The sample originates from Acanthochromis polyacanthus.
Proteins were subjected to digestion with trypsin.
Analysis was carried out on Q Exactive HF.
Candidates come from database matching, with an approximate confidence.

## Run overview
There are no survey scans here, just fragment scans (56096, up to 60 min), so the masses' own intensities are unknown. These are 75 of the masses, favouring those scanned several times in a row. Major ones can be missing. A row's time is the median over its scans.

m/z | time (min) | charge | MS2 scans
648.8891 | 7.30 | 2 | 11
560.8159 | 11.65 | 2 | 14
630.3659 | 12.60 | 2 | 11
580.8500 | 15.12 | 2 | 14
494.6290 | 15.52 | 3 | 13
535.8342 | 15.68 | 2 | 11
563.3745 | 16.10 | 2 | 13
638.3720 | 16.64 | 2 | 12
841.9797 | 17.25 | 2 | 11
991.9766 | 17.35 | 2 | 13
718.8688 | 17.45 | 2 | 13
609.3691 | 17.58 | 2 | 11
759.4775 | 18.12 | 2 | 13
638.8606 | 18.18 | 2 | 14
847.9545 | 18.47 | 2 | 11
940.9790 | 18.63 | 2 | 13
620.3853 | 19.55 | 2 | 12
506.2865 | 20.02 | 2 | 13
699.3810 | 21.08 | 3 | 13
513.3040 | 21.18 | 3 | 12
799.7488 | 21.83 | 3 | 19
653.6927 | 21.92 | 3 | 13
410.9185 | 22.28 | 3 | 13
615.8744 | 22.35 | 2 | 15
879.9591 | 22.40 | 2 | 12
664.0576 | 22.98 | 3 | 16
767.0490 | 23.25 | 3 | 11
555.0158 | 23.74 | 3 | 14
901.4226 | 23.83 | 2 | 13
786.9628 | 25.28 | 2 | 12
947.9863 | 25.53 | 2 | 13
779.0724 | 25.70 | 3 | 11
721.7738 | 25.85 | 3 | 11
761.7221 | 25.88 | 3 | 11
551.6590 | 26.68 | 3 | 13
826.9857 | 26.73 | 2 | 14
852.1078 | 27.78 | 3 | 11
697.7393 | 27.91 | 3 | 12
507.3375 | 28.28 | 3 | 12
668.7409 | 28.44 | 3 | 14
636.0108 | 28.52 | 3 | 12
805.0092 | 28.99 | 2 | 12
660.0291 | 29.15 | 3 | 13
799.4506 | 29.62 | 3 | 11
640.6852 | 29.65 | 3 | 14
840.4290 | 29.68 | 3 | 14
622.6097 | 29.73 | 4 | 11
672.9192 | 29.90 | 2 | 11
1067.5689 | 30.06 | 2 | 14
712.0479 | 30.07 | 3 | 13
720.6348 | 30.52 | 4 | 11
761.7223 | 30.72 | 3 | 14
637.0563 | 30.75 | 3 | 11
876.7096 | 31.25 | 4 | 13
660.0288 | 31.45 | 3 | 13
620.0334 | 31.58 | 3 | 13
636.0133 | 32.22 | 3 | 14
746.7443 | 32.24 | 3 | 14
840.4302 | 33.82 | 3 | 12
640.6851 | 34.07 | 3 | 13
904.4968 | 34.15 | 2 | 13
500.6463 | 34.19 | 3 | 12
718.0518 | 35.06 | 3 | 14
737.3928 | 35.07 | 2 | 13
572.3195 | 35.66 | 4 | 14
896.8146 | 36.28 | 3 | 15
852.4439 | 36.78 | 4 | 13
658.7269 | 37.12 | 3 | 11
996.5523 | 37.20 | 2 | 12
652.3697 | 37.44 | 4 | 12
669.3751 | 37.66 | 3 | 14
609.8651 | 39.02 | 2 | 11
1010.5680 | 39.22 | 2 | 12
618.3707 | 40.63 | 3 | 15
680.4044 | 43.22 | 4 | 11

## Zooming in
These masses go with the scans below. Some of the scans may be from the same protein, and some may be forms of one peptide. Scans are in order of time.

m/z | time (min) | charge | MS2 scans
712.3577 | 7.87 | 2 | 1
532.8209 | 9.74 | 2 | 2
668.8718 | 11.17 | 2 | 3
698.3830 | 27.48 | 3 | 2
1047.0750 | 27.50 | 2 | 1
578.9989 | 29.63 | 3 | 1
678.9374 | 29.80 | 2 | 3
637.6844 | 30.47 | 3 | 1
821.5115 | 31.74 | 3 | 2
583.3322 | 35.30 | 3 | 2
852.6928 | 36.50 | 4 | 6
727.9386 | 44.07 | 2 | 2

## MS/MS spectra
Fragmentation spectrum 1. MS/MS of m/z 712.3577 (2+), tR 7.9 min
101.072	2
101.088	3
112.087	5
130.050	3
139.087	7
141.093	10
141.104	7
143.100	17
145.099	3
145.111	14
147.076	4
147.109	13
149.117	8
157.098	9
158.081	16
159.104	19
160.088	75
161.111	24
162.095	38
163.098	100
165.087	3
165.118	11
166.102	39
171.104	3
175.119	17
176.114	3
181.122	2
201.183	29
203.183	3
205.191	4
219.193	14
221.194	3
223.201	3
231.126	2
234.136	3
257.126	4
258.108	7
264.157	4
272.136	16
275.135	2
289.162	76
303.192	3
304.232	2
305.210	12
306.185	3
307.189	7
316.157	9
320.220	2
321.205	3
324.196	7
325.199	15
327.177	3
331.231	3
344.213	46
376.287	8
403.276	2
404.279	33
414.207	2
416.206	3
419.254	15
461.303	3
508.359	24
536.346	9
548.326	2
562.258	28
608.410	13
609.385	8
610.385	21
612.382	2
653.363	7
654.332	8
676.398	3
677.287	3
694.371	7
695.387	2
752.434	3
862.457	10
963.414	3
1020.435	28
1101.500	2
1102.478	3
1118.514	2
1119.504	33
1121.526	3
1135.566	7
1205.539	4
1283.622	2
Ion assignments: y_1 +R = 175.119; y_2 +N = 289.162; y_5 +SAD = 562.258; y_6 +D = 677.287; y_9 +SQA = 963.414; y_10 +G = 1020.435; b_1 +[+304.2054]-V = 404.279; b_2 +G = 461.303; b_4 +SQ = 676.398; b_6 +AD = 862.457; y_2-17 = 272.136; a_1 = 376.287; imm. Q = 101.072; imm. R-17 = 112.087; intact tag = 305.210
Plausible peptides:
1. [+304.2054]-VGSQADSADNR (0.99)
Protein: Protocadherin 17 (A0A3Q1FTW4)

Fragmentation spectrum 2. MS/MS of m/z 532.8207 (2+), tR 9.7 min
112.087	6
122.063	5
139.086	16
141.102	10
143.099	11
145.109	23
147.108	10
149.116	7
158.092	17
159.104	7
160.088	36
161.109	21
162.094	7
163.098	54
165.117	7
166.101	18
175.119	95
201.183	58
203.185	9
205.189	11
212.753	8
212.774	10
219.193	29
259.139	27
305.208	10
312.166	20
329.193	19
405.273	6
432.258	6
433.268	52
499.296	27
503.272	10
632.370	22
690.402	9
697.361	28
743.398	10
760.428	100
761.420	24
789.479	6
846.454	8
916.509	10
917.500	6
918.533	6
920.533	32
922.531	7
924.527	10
Ion assignments: y_1 +R = 175.119; y_4 +GVT = 432.258; y_6 +VT = 632.370; b_1 +[+304.2054]-Q = 433.268; b_4 +VTG = 690.402; b_5 +V = 789.479; y_1-17 = 158.092; y_2-17 = 259.139; a_1 = 405.273; imm. R-17 = 112.087
Plausible peptides:
1. [+304.2054]-QVTGVTR (0.95)
Protein: Nascent polypeptide associated complex subunit alpha (A0A3Q1EDE0)

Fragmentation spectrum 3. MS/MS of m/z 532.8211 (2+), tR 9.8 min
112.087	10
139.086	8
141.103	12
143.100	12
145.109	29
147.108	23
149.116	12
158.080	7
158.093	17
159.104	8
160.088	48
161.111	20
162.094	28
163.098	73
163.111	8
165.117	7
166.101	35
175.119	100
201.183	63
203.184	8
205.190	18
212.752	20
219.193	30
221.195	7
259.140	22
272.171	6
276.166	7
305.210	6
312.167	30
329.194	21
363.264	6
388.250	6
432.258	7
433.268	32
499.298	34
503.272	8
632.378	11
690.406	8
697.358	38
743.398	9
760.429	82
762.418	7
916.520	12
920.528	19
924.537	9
Same precursor as scan 2 and at about the same time. Shared peaks include scan 2's b_1, b_4, y_1, y_4 and y_6.
Ion assignments: y_1 +R = 175.119; y_2 +T = 276.166; y_4 +GV = 432.258; y_6 +VT = 632.378; b_1 +[+304.2054]-Q = 433.268; b_4 +VTG = 690.406; y_1-17 = 158.093; y_2-17 = 259.140; imm. R-17 = 112.087; intact tag = 305.210
Plausible peptides:
1. [+304.2054]-QVTGVTR (0.95)
Protein: Nascent polypeptide associated complex subunit alpha (A0A3Q1EDE0)

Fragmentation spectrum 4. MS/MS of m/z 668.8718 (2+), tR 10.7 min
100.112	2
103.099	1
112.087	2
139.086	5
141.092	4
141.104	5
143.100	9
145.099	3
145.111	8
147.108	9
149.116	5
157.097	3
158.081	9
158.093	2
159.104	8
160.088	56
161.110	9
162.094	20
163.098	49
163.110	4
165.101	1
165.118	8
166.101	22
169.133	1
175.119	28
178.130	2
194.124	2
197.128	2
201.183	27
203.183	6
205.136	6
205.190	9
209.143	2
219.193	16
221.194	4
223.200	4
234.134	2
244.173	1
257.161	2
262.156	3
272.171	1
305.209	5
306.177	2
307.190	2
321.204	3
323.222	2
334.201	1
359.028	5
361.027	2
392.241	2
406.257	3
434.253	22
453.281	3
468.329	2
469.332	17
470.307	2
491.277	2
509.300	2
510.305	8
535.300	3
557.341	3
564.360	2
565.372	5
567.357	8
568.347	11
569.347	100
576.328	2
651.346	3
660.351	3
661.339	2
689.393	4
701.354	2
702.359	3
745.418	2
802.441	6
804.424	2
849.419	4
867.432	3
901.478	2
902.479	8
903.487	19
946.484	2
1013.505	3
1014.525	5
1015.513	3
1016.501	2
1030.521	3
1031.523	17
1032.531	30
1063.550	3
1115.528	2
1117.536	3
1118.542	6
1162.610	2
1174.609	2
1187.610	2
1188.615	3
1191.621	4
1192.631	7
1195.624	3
Ion assignments: y_1 +R = 175.119; y_4 +PVV = 470.307; y_5 +S = 557.341; y_7 +ST = 745.418; y_8 +G = 802.441; y_9 +T = 903.487; b_1 +[+304.2054]-E = 434.253; b_2 +T = 535.300; b_6 = 867.432; b_8 +PV = 1063.550; b_9 +V = 1162.610; y_1-17 = 158.093; y_2-17 = 257.161; y_4-17 = 453.281; b_4-18 = 661.339; b_6-18 = 849.419; b_7-18 = 946.484; a_1 = 406.257; parent-17^2 = 660.351; imm. R-17 = 112.087; intact tag = 305.209
Plausible peptides:
1. [+304.2054]-ETGSTSPVVR (0.99)
Protein: RING-type E3 ubiquitin transferase (A0A3Q1GIU2)

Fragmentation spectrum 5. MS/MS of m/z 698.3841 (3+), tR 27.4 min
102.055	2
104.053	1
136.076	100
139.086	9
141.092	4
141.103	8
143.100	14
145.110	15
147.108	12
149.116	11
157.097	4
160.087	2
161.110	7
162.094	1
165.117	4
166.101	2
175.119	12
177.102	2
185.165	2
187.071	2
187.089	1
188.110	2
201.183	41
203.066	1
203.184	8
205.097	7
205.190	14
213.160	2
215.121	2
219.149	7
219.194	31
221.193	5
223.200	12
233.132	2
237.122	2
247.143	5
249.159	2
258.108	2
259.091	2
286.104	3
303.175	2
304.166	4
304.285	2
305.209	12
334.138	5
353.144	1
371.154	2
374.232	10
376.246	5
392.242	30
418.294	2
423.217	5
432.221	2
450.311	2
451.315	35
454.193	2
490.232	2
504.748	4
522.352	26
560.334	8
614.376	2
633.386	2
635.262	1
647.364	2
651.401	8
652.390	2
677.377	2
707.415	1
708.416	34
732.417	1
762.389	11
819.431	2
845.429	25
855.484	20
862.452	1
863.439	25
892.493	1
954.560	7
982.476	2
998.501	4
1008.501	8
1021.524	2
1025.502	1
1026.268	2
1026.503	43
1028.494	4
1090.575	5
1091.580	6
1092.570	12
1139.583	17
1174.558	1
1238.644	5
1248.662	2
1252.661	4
Ion assignments: y_1 +K[+304.2054] = 451.315; y_2 +A = 522.352; y_3 +E = 651.401; y_4 +G = 708.416; y_5 +F = 855.484; y_6 +V = 954.560; b_1 +[+304.2054]-S = 392.242; b_3 +PA = 560.334; b_4 +S = 647.364; b_5 +D = 762.389; b_6 +T = 863.439; b_7 +Y = 1026.503; b_8 +I = 1139.583; b_9 +V = 1238.644; y_3-18 = 633.386; b_6-18 = 845.429; b_7-18 = 1008.501; a_7 = 998.501; FG-28 internal = 177.102; IV-28 internal = 185.165; GE internal = 187.071; SD internal = 203.066; FG internal = 205.097; IV internal = 213.160; VF-28 internal = 219.149; VF internal = 247.143; GEA internal = 258.108; VFG internal = 304.166; FGE internal = 334.138; PASD internal = 371.154; PASDTY internal = 635.262; imm. E = 102.055; imm. Y = 136.076; intact tag = 305.209
Plausible peptides:
1. [+304.2054]-SPASDTYIVFGEAK[+304.2054] (0.99)
Protein: Nascent polypeptide associated complex subunit alpha (A0A3Q1EDE0)

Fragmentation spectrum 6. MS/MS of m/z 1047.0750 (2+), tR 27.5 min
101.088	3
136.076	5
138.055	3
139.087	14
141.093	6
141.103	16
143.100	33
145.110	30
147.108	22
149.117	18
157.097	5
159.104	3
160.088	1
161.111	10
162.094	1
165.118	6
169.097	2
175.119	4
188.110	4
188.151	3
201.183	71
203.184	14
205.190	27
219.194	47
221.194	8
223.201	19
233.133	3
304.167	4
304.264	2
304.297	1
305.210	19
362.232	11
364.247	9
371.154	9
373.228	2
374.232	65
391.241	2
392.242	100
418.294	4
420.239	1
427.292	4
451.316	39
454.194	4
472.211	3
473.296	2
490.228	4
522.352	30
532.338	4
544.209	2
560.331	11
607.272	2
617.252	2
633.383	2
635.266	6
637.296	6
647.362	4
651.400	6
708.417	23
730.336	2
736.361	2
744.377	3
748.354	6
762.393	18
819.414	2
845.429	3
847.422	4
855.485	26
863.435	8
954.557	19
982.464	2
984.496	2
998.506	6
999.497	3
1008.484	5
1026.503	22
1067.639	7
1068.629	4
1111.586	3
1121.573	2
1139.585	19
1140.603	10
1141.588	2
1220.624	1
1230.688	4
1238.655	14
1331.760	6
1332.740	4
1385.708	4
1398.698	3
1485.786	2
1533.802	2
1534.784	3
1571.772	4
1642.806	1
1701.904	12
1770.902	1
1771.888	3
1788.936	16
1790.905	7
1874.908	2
The same neutral mass as scan 5, at another charge and at about the same time. Recurring here: that scan's b_8, b_9, y_1, y_2, y_3, y_4, y_5 and y_6.
Ion assignments: y_1 +K[+304.2054] = 451.316; y_2 +A = 522.352; y_3 +E = 651.400; y_4 +G = 708.417; y_5 +F = 855.485; y_6 +V = 954.557; y_7 +I = 1067.639; y_8 +Y = 1230.688; y_9 +T = 1331.760; y_11 +SD = 1533.802; y_13 +PA = 1701.904; b_1 +[+304.2054]-S = 392.242; b_3 +PA = 560.331; b_4 +S = 647.362; b_5 +D = 762.393; b_6 +T = 863.435; b_7 +Y = 1026.503; b_8 +I = 1139.585; b_9 +V = 1238.655; b_10 +F = 1385.708; b_12 +GE = 1571.772; b_13 +A = 1642.806; y_3-18 = 633.383; b_5-18 = 744.377; b_6-18 = 845.429; b_7-18 = 1008.484; b_8-18 = 1121.573; b_9-18 = 1220.624; a_1 = 364.247; a_3 = 532.338; a_7 = 998.506; a_8 = 1111.586; PA-28 internal = 141.103; PA internal = 169.097; PASD internal = 371.154; PASDTY internal = 635.266; imm. Y = 136.076; intact tag = 305.210
Plausible peptides:
1. [+304.2054]-SPASDTYIVFGEAK[+304.2054] (0.99)
Protein: Nascent polypeptide associated complex subunit alpha (A0A3Q1EDE0)

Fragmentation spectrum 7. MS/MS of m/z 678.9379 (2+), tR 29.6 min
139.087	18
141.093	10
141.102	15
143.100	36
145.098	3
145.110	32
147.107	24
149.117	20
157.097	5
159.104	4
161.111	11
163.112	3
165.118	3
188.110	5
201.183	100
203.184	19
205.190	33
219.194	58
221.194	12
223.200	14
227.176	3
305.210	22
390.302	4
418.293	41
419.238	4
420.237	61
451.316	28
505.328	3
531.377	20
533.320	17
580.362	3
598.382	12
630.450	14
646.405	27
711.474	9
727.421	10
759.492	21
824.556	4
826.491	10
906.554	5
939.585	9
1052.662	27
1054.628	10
Ion assignments: no assignments
Plausible peptides: no peptide assigned

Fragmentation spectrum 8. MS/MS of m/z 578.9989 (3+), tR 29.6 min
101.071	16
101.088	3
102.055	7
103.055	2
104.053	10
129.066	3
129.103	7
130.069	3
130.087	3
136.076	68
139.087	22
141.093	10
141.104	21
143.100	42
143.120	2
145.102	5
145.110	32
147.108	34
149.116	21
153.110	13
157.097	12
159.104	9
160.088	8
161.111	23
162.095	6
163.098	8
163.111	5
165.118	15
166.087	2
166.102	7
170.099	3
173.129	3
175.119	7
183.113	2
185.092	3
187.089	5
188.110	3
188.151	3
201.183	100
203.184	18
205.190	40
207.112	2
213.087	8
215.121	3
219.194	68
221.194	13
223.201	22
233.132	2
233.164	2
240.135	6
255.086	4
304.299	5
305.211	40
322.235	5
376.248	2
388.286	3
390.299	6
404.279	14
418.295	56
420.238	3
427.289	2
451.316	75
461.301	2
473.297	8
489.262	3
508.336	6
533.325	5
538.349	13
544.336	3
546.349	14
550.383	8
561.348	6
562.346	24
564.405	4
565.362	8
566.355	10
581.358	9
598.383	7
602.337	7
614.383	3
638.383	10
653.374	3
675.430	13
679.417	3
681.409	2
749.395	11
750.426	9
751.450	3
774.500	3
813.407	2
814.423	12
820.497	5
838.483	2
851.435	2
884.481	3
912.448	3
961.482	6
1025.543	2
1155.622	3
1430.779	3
Ion assignments: y_1 +K[+304.2054] = 451.316; y_2 +S = 538.349; y_3 +D = 653.374; y_4 +P = 750.426; b_1 +[+304.2054]-I = 418.295; b_2 +Y = 581.358; b_3 +G = 638.383; a_1 = 390.299; imm. Y = 136.076; intact tag = 305.211
Plausible peptides:
1. [+304.2054]-IYGISFPDSK[+304.2054] (0.99)
Protein: threonine--tRNA ligase (A0A3Q1FK68)

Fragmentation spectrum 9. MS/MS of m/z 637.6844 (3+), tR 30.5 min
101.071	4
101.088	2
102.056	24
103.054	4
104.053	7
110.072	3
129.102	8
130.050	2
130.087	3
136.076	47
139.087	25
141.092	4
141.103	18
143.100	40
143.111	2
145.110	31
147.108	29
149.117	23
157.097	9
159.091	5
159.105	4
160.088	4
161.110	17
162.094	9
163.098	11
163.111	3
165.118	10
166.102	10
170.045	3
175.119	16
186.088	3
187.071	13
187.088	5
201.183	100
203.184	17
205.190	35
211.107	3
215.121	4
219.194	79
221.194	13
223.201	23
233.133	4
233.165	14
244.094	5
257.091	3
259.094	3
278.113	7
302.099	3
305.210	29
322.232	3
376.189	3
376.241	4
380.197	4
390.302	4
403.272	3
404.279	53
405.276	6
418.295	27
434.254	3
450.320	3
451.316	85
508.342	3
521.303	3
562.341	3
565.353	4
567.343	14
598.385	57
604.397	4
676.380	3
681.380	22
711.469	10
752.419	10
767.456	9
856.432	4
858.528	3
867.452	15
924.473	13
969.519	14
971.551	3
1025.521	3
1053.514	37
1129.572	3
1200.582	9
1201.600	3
Ion assignments: y_1 +K[+304.2054] = 451.316; y_2 +F = 598.385; y_3 +L = 711.469; y_4 +F = 858.528; b_1 +[+304.2054]-V = 404.279; b_2 +Y = 567.343; b_3 +N = 681.380; b_4 +A = 752.419; b_5 +D = 867.452; b_6 +G = 924.473; b_7 +E = 1053.514; b_8 +F = 1200.582; a_7 = 1025.521; ADG internal = 244.094; DGE internal = 302.099; imm. E = 102.056; imm. Y = 136.076; intact tag = 305.210
Plausible peptides:
1. [+304.2054]-VYNADGEFLFK[+304.2054] (0.99)
Protein: RING-type E3 ubiquitin transferase (A0A3Q1GIU2)

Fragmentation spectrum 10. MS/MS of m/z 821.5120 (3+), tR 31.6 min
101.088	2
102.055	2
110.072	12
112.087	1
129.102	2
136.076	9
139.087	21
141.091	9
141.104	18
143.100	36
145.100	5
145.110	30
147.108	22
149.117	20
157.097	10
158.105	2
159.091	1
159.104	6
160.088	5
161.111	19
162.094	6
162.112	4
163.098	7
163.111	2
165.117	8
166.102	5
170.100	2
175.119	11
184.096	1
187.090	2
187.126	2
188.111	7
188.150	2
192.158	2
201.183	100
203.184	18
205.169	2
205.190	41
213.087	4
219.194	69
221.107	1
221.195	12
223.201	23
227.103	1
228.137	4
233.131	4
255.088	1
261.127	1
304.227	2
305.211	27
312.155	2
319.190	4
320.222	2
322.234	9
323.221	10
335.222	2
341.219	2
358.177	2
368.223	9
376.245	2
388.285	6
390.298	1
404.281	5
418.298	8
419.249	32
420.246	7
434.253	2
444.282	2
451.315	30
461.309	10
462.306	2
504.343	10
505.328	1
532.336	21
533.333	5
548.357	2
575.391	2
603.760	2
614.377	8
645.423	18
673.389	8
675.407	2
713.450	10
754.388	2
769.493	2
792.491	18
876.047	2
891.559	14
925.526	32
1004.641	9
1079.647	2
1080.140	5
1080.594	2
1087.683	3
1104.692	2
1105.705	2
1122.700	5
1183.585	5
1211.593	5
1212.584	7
Ion assignments: y_1 +K[+304.2054] = 451.315; y_2 +Y = 614.377; y_3 +V = 713.450; y_5 +PD = 925.526; b_1 +[+304.2054]-N = 419.249; b_2 +I = 532.336; b_3 +L = 645.423; b_4 +F = 792.491; b_5 +V = 891.559; b_6 +I = 1004.641; b_7 +T = 1105.705; b_8^2 +K[+304.2054] = 769.493; b_7-18 = 1087.683; a_2 = 504.343; PDV internal = 312.155; imm. Y = 136.076; intact tag = 305.211
Plausible peptides:
1. [+304.2054]-NILFVITK[+304.2054]PDVYK[+304.2054] (0.99)
Protein: Nascent polypeptide associated complex subunit alpha (A0A3Q1EDE0)

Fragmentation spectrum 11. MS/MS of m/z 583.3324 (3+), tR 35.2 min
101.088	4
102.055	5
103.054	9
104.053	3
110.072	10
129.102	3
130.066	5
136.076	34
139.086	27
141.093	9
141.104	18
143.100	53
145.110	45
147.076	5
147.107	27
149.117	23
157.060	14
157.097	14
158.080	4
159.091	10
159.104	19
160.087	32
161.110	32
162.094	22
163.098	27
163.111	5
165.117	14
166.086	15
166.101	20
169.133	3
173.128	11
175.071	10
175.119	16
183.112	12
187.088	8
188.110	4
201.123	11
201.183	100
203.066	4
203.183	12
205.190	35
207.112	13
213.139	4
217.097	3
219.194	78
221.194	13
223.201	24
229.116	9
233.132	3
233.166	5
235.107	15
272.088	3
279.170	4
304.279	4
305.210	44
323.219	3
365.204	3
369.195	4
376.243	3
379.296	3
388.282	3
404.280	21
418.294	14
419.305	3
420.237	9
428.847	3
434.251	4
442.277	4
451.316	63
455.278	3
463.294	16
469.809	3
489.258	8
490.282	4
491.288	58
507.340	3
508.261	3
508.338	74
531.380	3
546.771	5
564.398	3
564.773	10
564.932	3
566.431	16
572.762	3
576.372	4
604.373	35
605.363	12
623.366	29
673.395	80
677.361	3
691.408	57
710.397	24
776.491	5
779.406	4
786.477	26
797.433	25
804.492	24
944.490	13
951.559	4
Ion assignments: y_1 +K[+304.2054] = 451.316; y_2 +G = 508.338; y_3 +D = 623.366; y_4 +S = 710.397; y_5 +S = 797.433; y_6 +F = 944.490; b_1 +[+304.2054]-W = 491.288; b_2 +I = 604.373; b_3 +S = 691.408; b_4 +I = 804.492; b_5 +F = 951.559; y_3-18 = 605.363; y_5-18 = 779.406; b_3-18 = 673.395; b_4-18 = 786.477; a_1 = 463.294; a_2 = 576.372; a_4 = 776.491; imm. W = 159.091; intact tag = 305.210
Plausible peptides:
1. [+304.2054]-WISIFSSDGK[+304.2054] (0.99)
Protein: RING-type E3 ubiquitin transferase (A0A3Q1GIU2)

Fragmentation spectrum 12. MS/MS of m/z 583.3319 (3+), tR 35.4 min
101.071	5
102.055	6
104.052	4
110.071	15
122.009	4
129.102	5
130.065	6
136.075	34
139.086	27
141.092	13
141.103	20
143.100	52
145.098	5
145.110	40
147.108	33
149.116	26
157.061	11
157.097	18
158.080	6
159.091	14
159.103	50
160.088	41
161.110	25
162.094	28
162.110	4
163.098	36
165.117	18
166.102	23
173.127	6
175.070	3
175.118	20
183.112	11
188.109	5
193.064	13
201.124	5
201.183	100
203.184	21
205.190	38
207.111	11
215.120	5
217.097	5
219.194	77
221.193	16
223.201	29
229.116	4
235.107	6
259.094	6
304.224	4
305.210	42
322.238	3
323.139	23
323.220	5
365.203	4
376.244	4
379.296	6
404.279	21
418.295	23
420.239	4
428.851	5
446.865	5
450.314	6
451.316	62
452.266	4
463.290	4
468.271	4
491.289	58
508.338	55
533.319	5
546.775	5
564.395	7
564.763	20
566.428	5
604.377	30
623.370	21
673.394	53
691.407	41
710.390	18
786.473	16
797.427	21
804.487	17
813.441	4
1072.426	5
Same precursor as scan 11 and at about the same time. Shared peaks include scan 11's b_2, b_3, b_4, y_1, y_2, y_3, y_4 and y_5.
Ion assignments: y_1 +K[+304.2054] = 451.316; y_2 +G = 508.338; y_3 +D = 623.370; y_4 +S = 710.390; y_5 +S = 797.427; b_1 +[+304.2054]-W = 491.289; b_2 +I = 604.377; b_3 +S = 691.407; b_4 +I = 804.487; b_3-18 = 673.394; b_4-18 = 786.473; a_1 = 463.290; imm. W = 159.091; intact tag = 305.210
Plausible peptides:
1. [+304.2054]-WISIFSSDGK[+304.2054] (0.99)
Protein: RING-type E3 ubiquitin transferase (A0A3Q1GIU2)

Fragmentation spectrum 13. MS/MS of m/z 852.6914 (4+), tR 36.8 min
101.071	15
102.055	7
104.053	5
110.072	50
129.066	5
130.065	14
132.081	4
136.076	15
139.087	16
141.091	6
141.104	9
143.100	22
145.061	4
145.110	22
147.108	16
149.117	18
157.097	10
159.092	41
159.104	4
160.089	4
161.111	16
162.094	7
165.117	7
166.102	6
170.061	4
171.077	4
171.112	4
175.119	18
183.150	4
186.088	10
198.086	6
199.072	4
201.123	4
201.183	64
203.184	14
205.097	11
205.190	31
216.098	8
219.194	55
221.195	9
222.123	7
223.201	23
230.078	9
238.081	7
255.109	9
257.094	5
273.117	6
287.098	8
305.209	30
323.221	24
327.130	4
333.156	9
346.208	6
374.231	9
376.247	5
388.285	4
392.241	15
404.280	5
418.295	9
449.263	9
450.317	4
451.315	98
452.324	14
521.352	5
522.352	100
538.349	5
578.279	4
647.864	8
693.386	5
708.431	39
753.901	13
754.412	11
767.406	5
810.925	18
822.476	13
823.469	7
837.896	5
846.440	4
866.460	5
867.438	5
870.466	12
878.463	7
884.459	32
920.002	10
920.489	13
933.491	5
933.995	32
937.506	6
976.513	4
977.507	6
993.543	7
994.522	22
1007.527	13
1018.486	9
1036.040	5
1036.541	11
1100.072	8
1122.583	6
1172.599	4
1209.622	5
Ion assignments: no assignments
Plausible peptides: unidentified
Some peaks fit a peptide that may have been co-isolated: [+304.2054]-SGPFGQLFRPDNFVFGQSGAGNNWAK[+304.2054], 4+, precursor 852.44. Ions: b_2 = 449.263; y_1 = 451.315; y_2 = 522.352; b_4 = 693.386; y_3 = 708.431; y_4 = 822.476; b_6 = 878.463; y_6 = 993.543

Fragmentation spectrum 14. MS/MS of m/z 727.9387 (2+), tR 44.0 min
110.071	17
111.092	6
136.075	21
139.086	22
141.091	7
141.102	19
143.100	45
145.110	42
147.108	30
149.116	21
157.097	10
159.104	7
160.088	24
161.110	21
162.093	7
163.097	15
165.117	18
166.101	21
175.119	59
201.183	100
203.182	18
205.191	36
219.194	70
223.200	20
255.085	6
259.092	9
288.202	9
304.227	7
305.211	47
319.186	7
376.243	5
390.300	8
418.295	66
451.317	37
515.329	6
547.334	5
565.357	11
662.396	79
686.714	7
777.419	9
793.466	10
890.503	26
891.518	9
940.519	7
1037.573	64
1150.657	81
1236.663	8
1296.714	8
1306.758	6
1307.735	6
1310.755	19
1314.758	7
Ion assignments: y_1 +R = 175.119; y_2 +I = 288.202; y_4 +LN = 515.329; y_5 +F = 662.396; y_6 +D = 777.419; y_7 +L = 890.503; y_8 +F = 1037.573; b_1 +[+304.2054]-I = 418.295; b_2 +F = 565.357; b_4 +LD = 793.466; b_7-17 = 1150.657; a_1 = 390.300; intact tag = 305.211
Plausible peptides:
1. [+304.2054]-IFLDFLNIR (0.99)
Protein: Sorting nexin 24 (A0A3Q1GUP3)

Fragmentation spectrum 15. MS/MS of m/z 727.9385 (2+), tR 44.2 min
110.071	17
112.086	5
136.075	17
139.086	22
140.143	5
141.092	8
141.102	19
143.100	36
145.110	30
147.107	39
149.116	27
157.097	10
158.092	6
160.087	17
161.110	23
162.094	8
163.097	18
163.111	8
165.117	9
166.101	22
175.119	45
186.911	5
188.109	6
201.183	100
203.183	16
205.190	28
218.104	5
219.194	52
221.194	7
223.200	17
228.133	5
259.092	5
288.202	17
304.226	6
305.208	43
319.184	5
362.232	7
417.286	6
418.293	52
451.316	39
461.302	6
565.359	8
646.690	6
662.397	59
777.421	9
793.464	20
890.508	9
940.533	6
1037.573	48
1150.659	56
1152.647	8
Same precursor as scan 14 and at about the same time. The peaks in common include that scan's b_2, b_4, y_1, y_2, y_5, y_6, y_7 and y_8.
Ion assignments: y_1 +R = 175.119; y_2 +I = 288.202; y_5 +FLN = 662.397; y_6 +D = 777.421; y_7 +L = 890.508; y_8 +F = 1037.573; b_1 +[+304.2054]-I = 418.293; b_2 +F = 565.359; b_4 +LD = 793.464; b_5 +F = 940.533; y_1-17 = 158.092; b_7-17 = 1150.659; imm. R-17 = 112.086; intact tag = 305.208
Plausible peptides:
1. [+304.2054]-IFLDFLNIR (0.99)
Protein: Sorting nexin 24 (A0A3Q1GUP3)

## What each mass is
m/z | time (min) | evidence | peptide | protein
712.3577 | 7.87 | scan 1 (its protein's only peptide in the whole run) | [+304.2054]-VGSQADSADNR | Protocadherin 17 (A0A3Q1FTW4) (rests on one peptide)
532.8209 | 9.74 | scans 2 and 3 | [+304.2054]-QVTGVTR | Nascent polypeptide associated complex subunit alpha (A0A3Q1EDE0)
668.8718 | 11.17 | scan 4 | [+304.2054]-ETGSTSPVVR | RING-type E3 ubiquitin transferase (A0A3Q1GIU2)
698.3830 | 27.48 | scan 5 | [+304.2054]-SPASDTYIVFGEAK[+304.2054] | Nascent polypeptide associated complex subunit alpha (A0A3Q1EDE0)
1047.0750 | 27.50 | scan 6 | [+304.2054]-SPASDTYIVFGEAK[+304.2054] | Nascent polypeptide associated complex subunit alpha (A0A3Q1EDE0)
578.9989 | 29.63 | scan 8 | [+304.2054]-IYGISFPDSK[+304.2054] | threonine--tRNA ligase (A0A3Q1FK68)
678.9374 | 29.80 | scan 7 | unassigned | -
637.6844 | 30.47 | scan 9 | [+304.2054]-VYNADGEFLFK[+304.2054] | RING-type E3 ubiquitin transferase (A0A3Q1GIU2)
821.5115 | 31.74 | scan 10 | [+304.2054]-NILFVITK[+304.2054]PDVYK[+304.2054] | Nascent polypeptide associated complex subunit alpha (A0A3Q1EDE0)
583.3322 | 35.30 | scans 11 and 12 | [+304.2054]-WISIFSSDGK[+304.2054] | RING-type E3 ubiquitin transferase (A0A3Q1GIU2)
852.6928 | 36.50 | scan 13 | unassigned | -
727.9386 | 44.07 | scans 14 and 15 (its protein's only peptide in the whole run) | [+304.2054]-IFLDFLNIR | Sorting nexin 24 (A0A3Q1GUP3) (rests on one peptide)

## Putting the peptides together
- Scans 2, 3, 5, 6 and 10: 3 peptides of Nascent polypeptide associated complex subunit alpha (A0A3Q1EDE0). These scans cover residues 87-93 and 101-127 of its 215 residues.
- Scans 4, 9, 11 and 12: 3 peptides of RING-type E3 ubiquitin transferase (A0A3Q1GIU2). These scans cover residues 9-18, 563-572 and 675-685 of its 771 residues.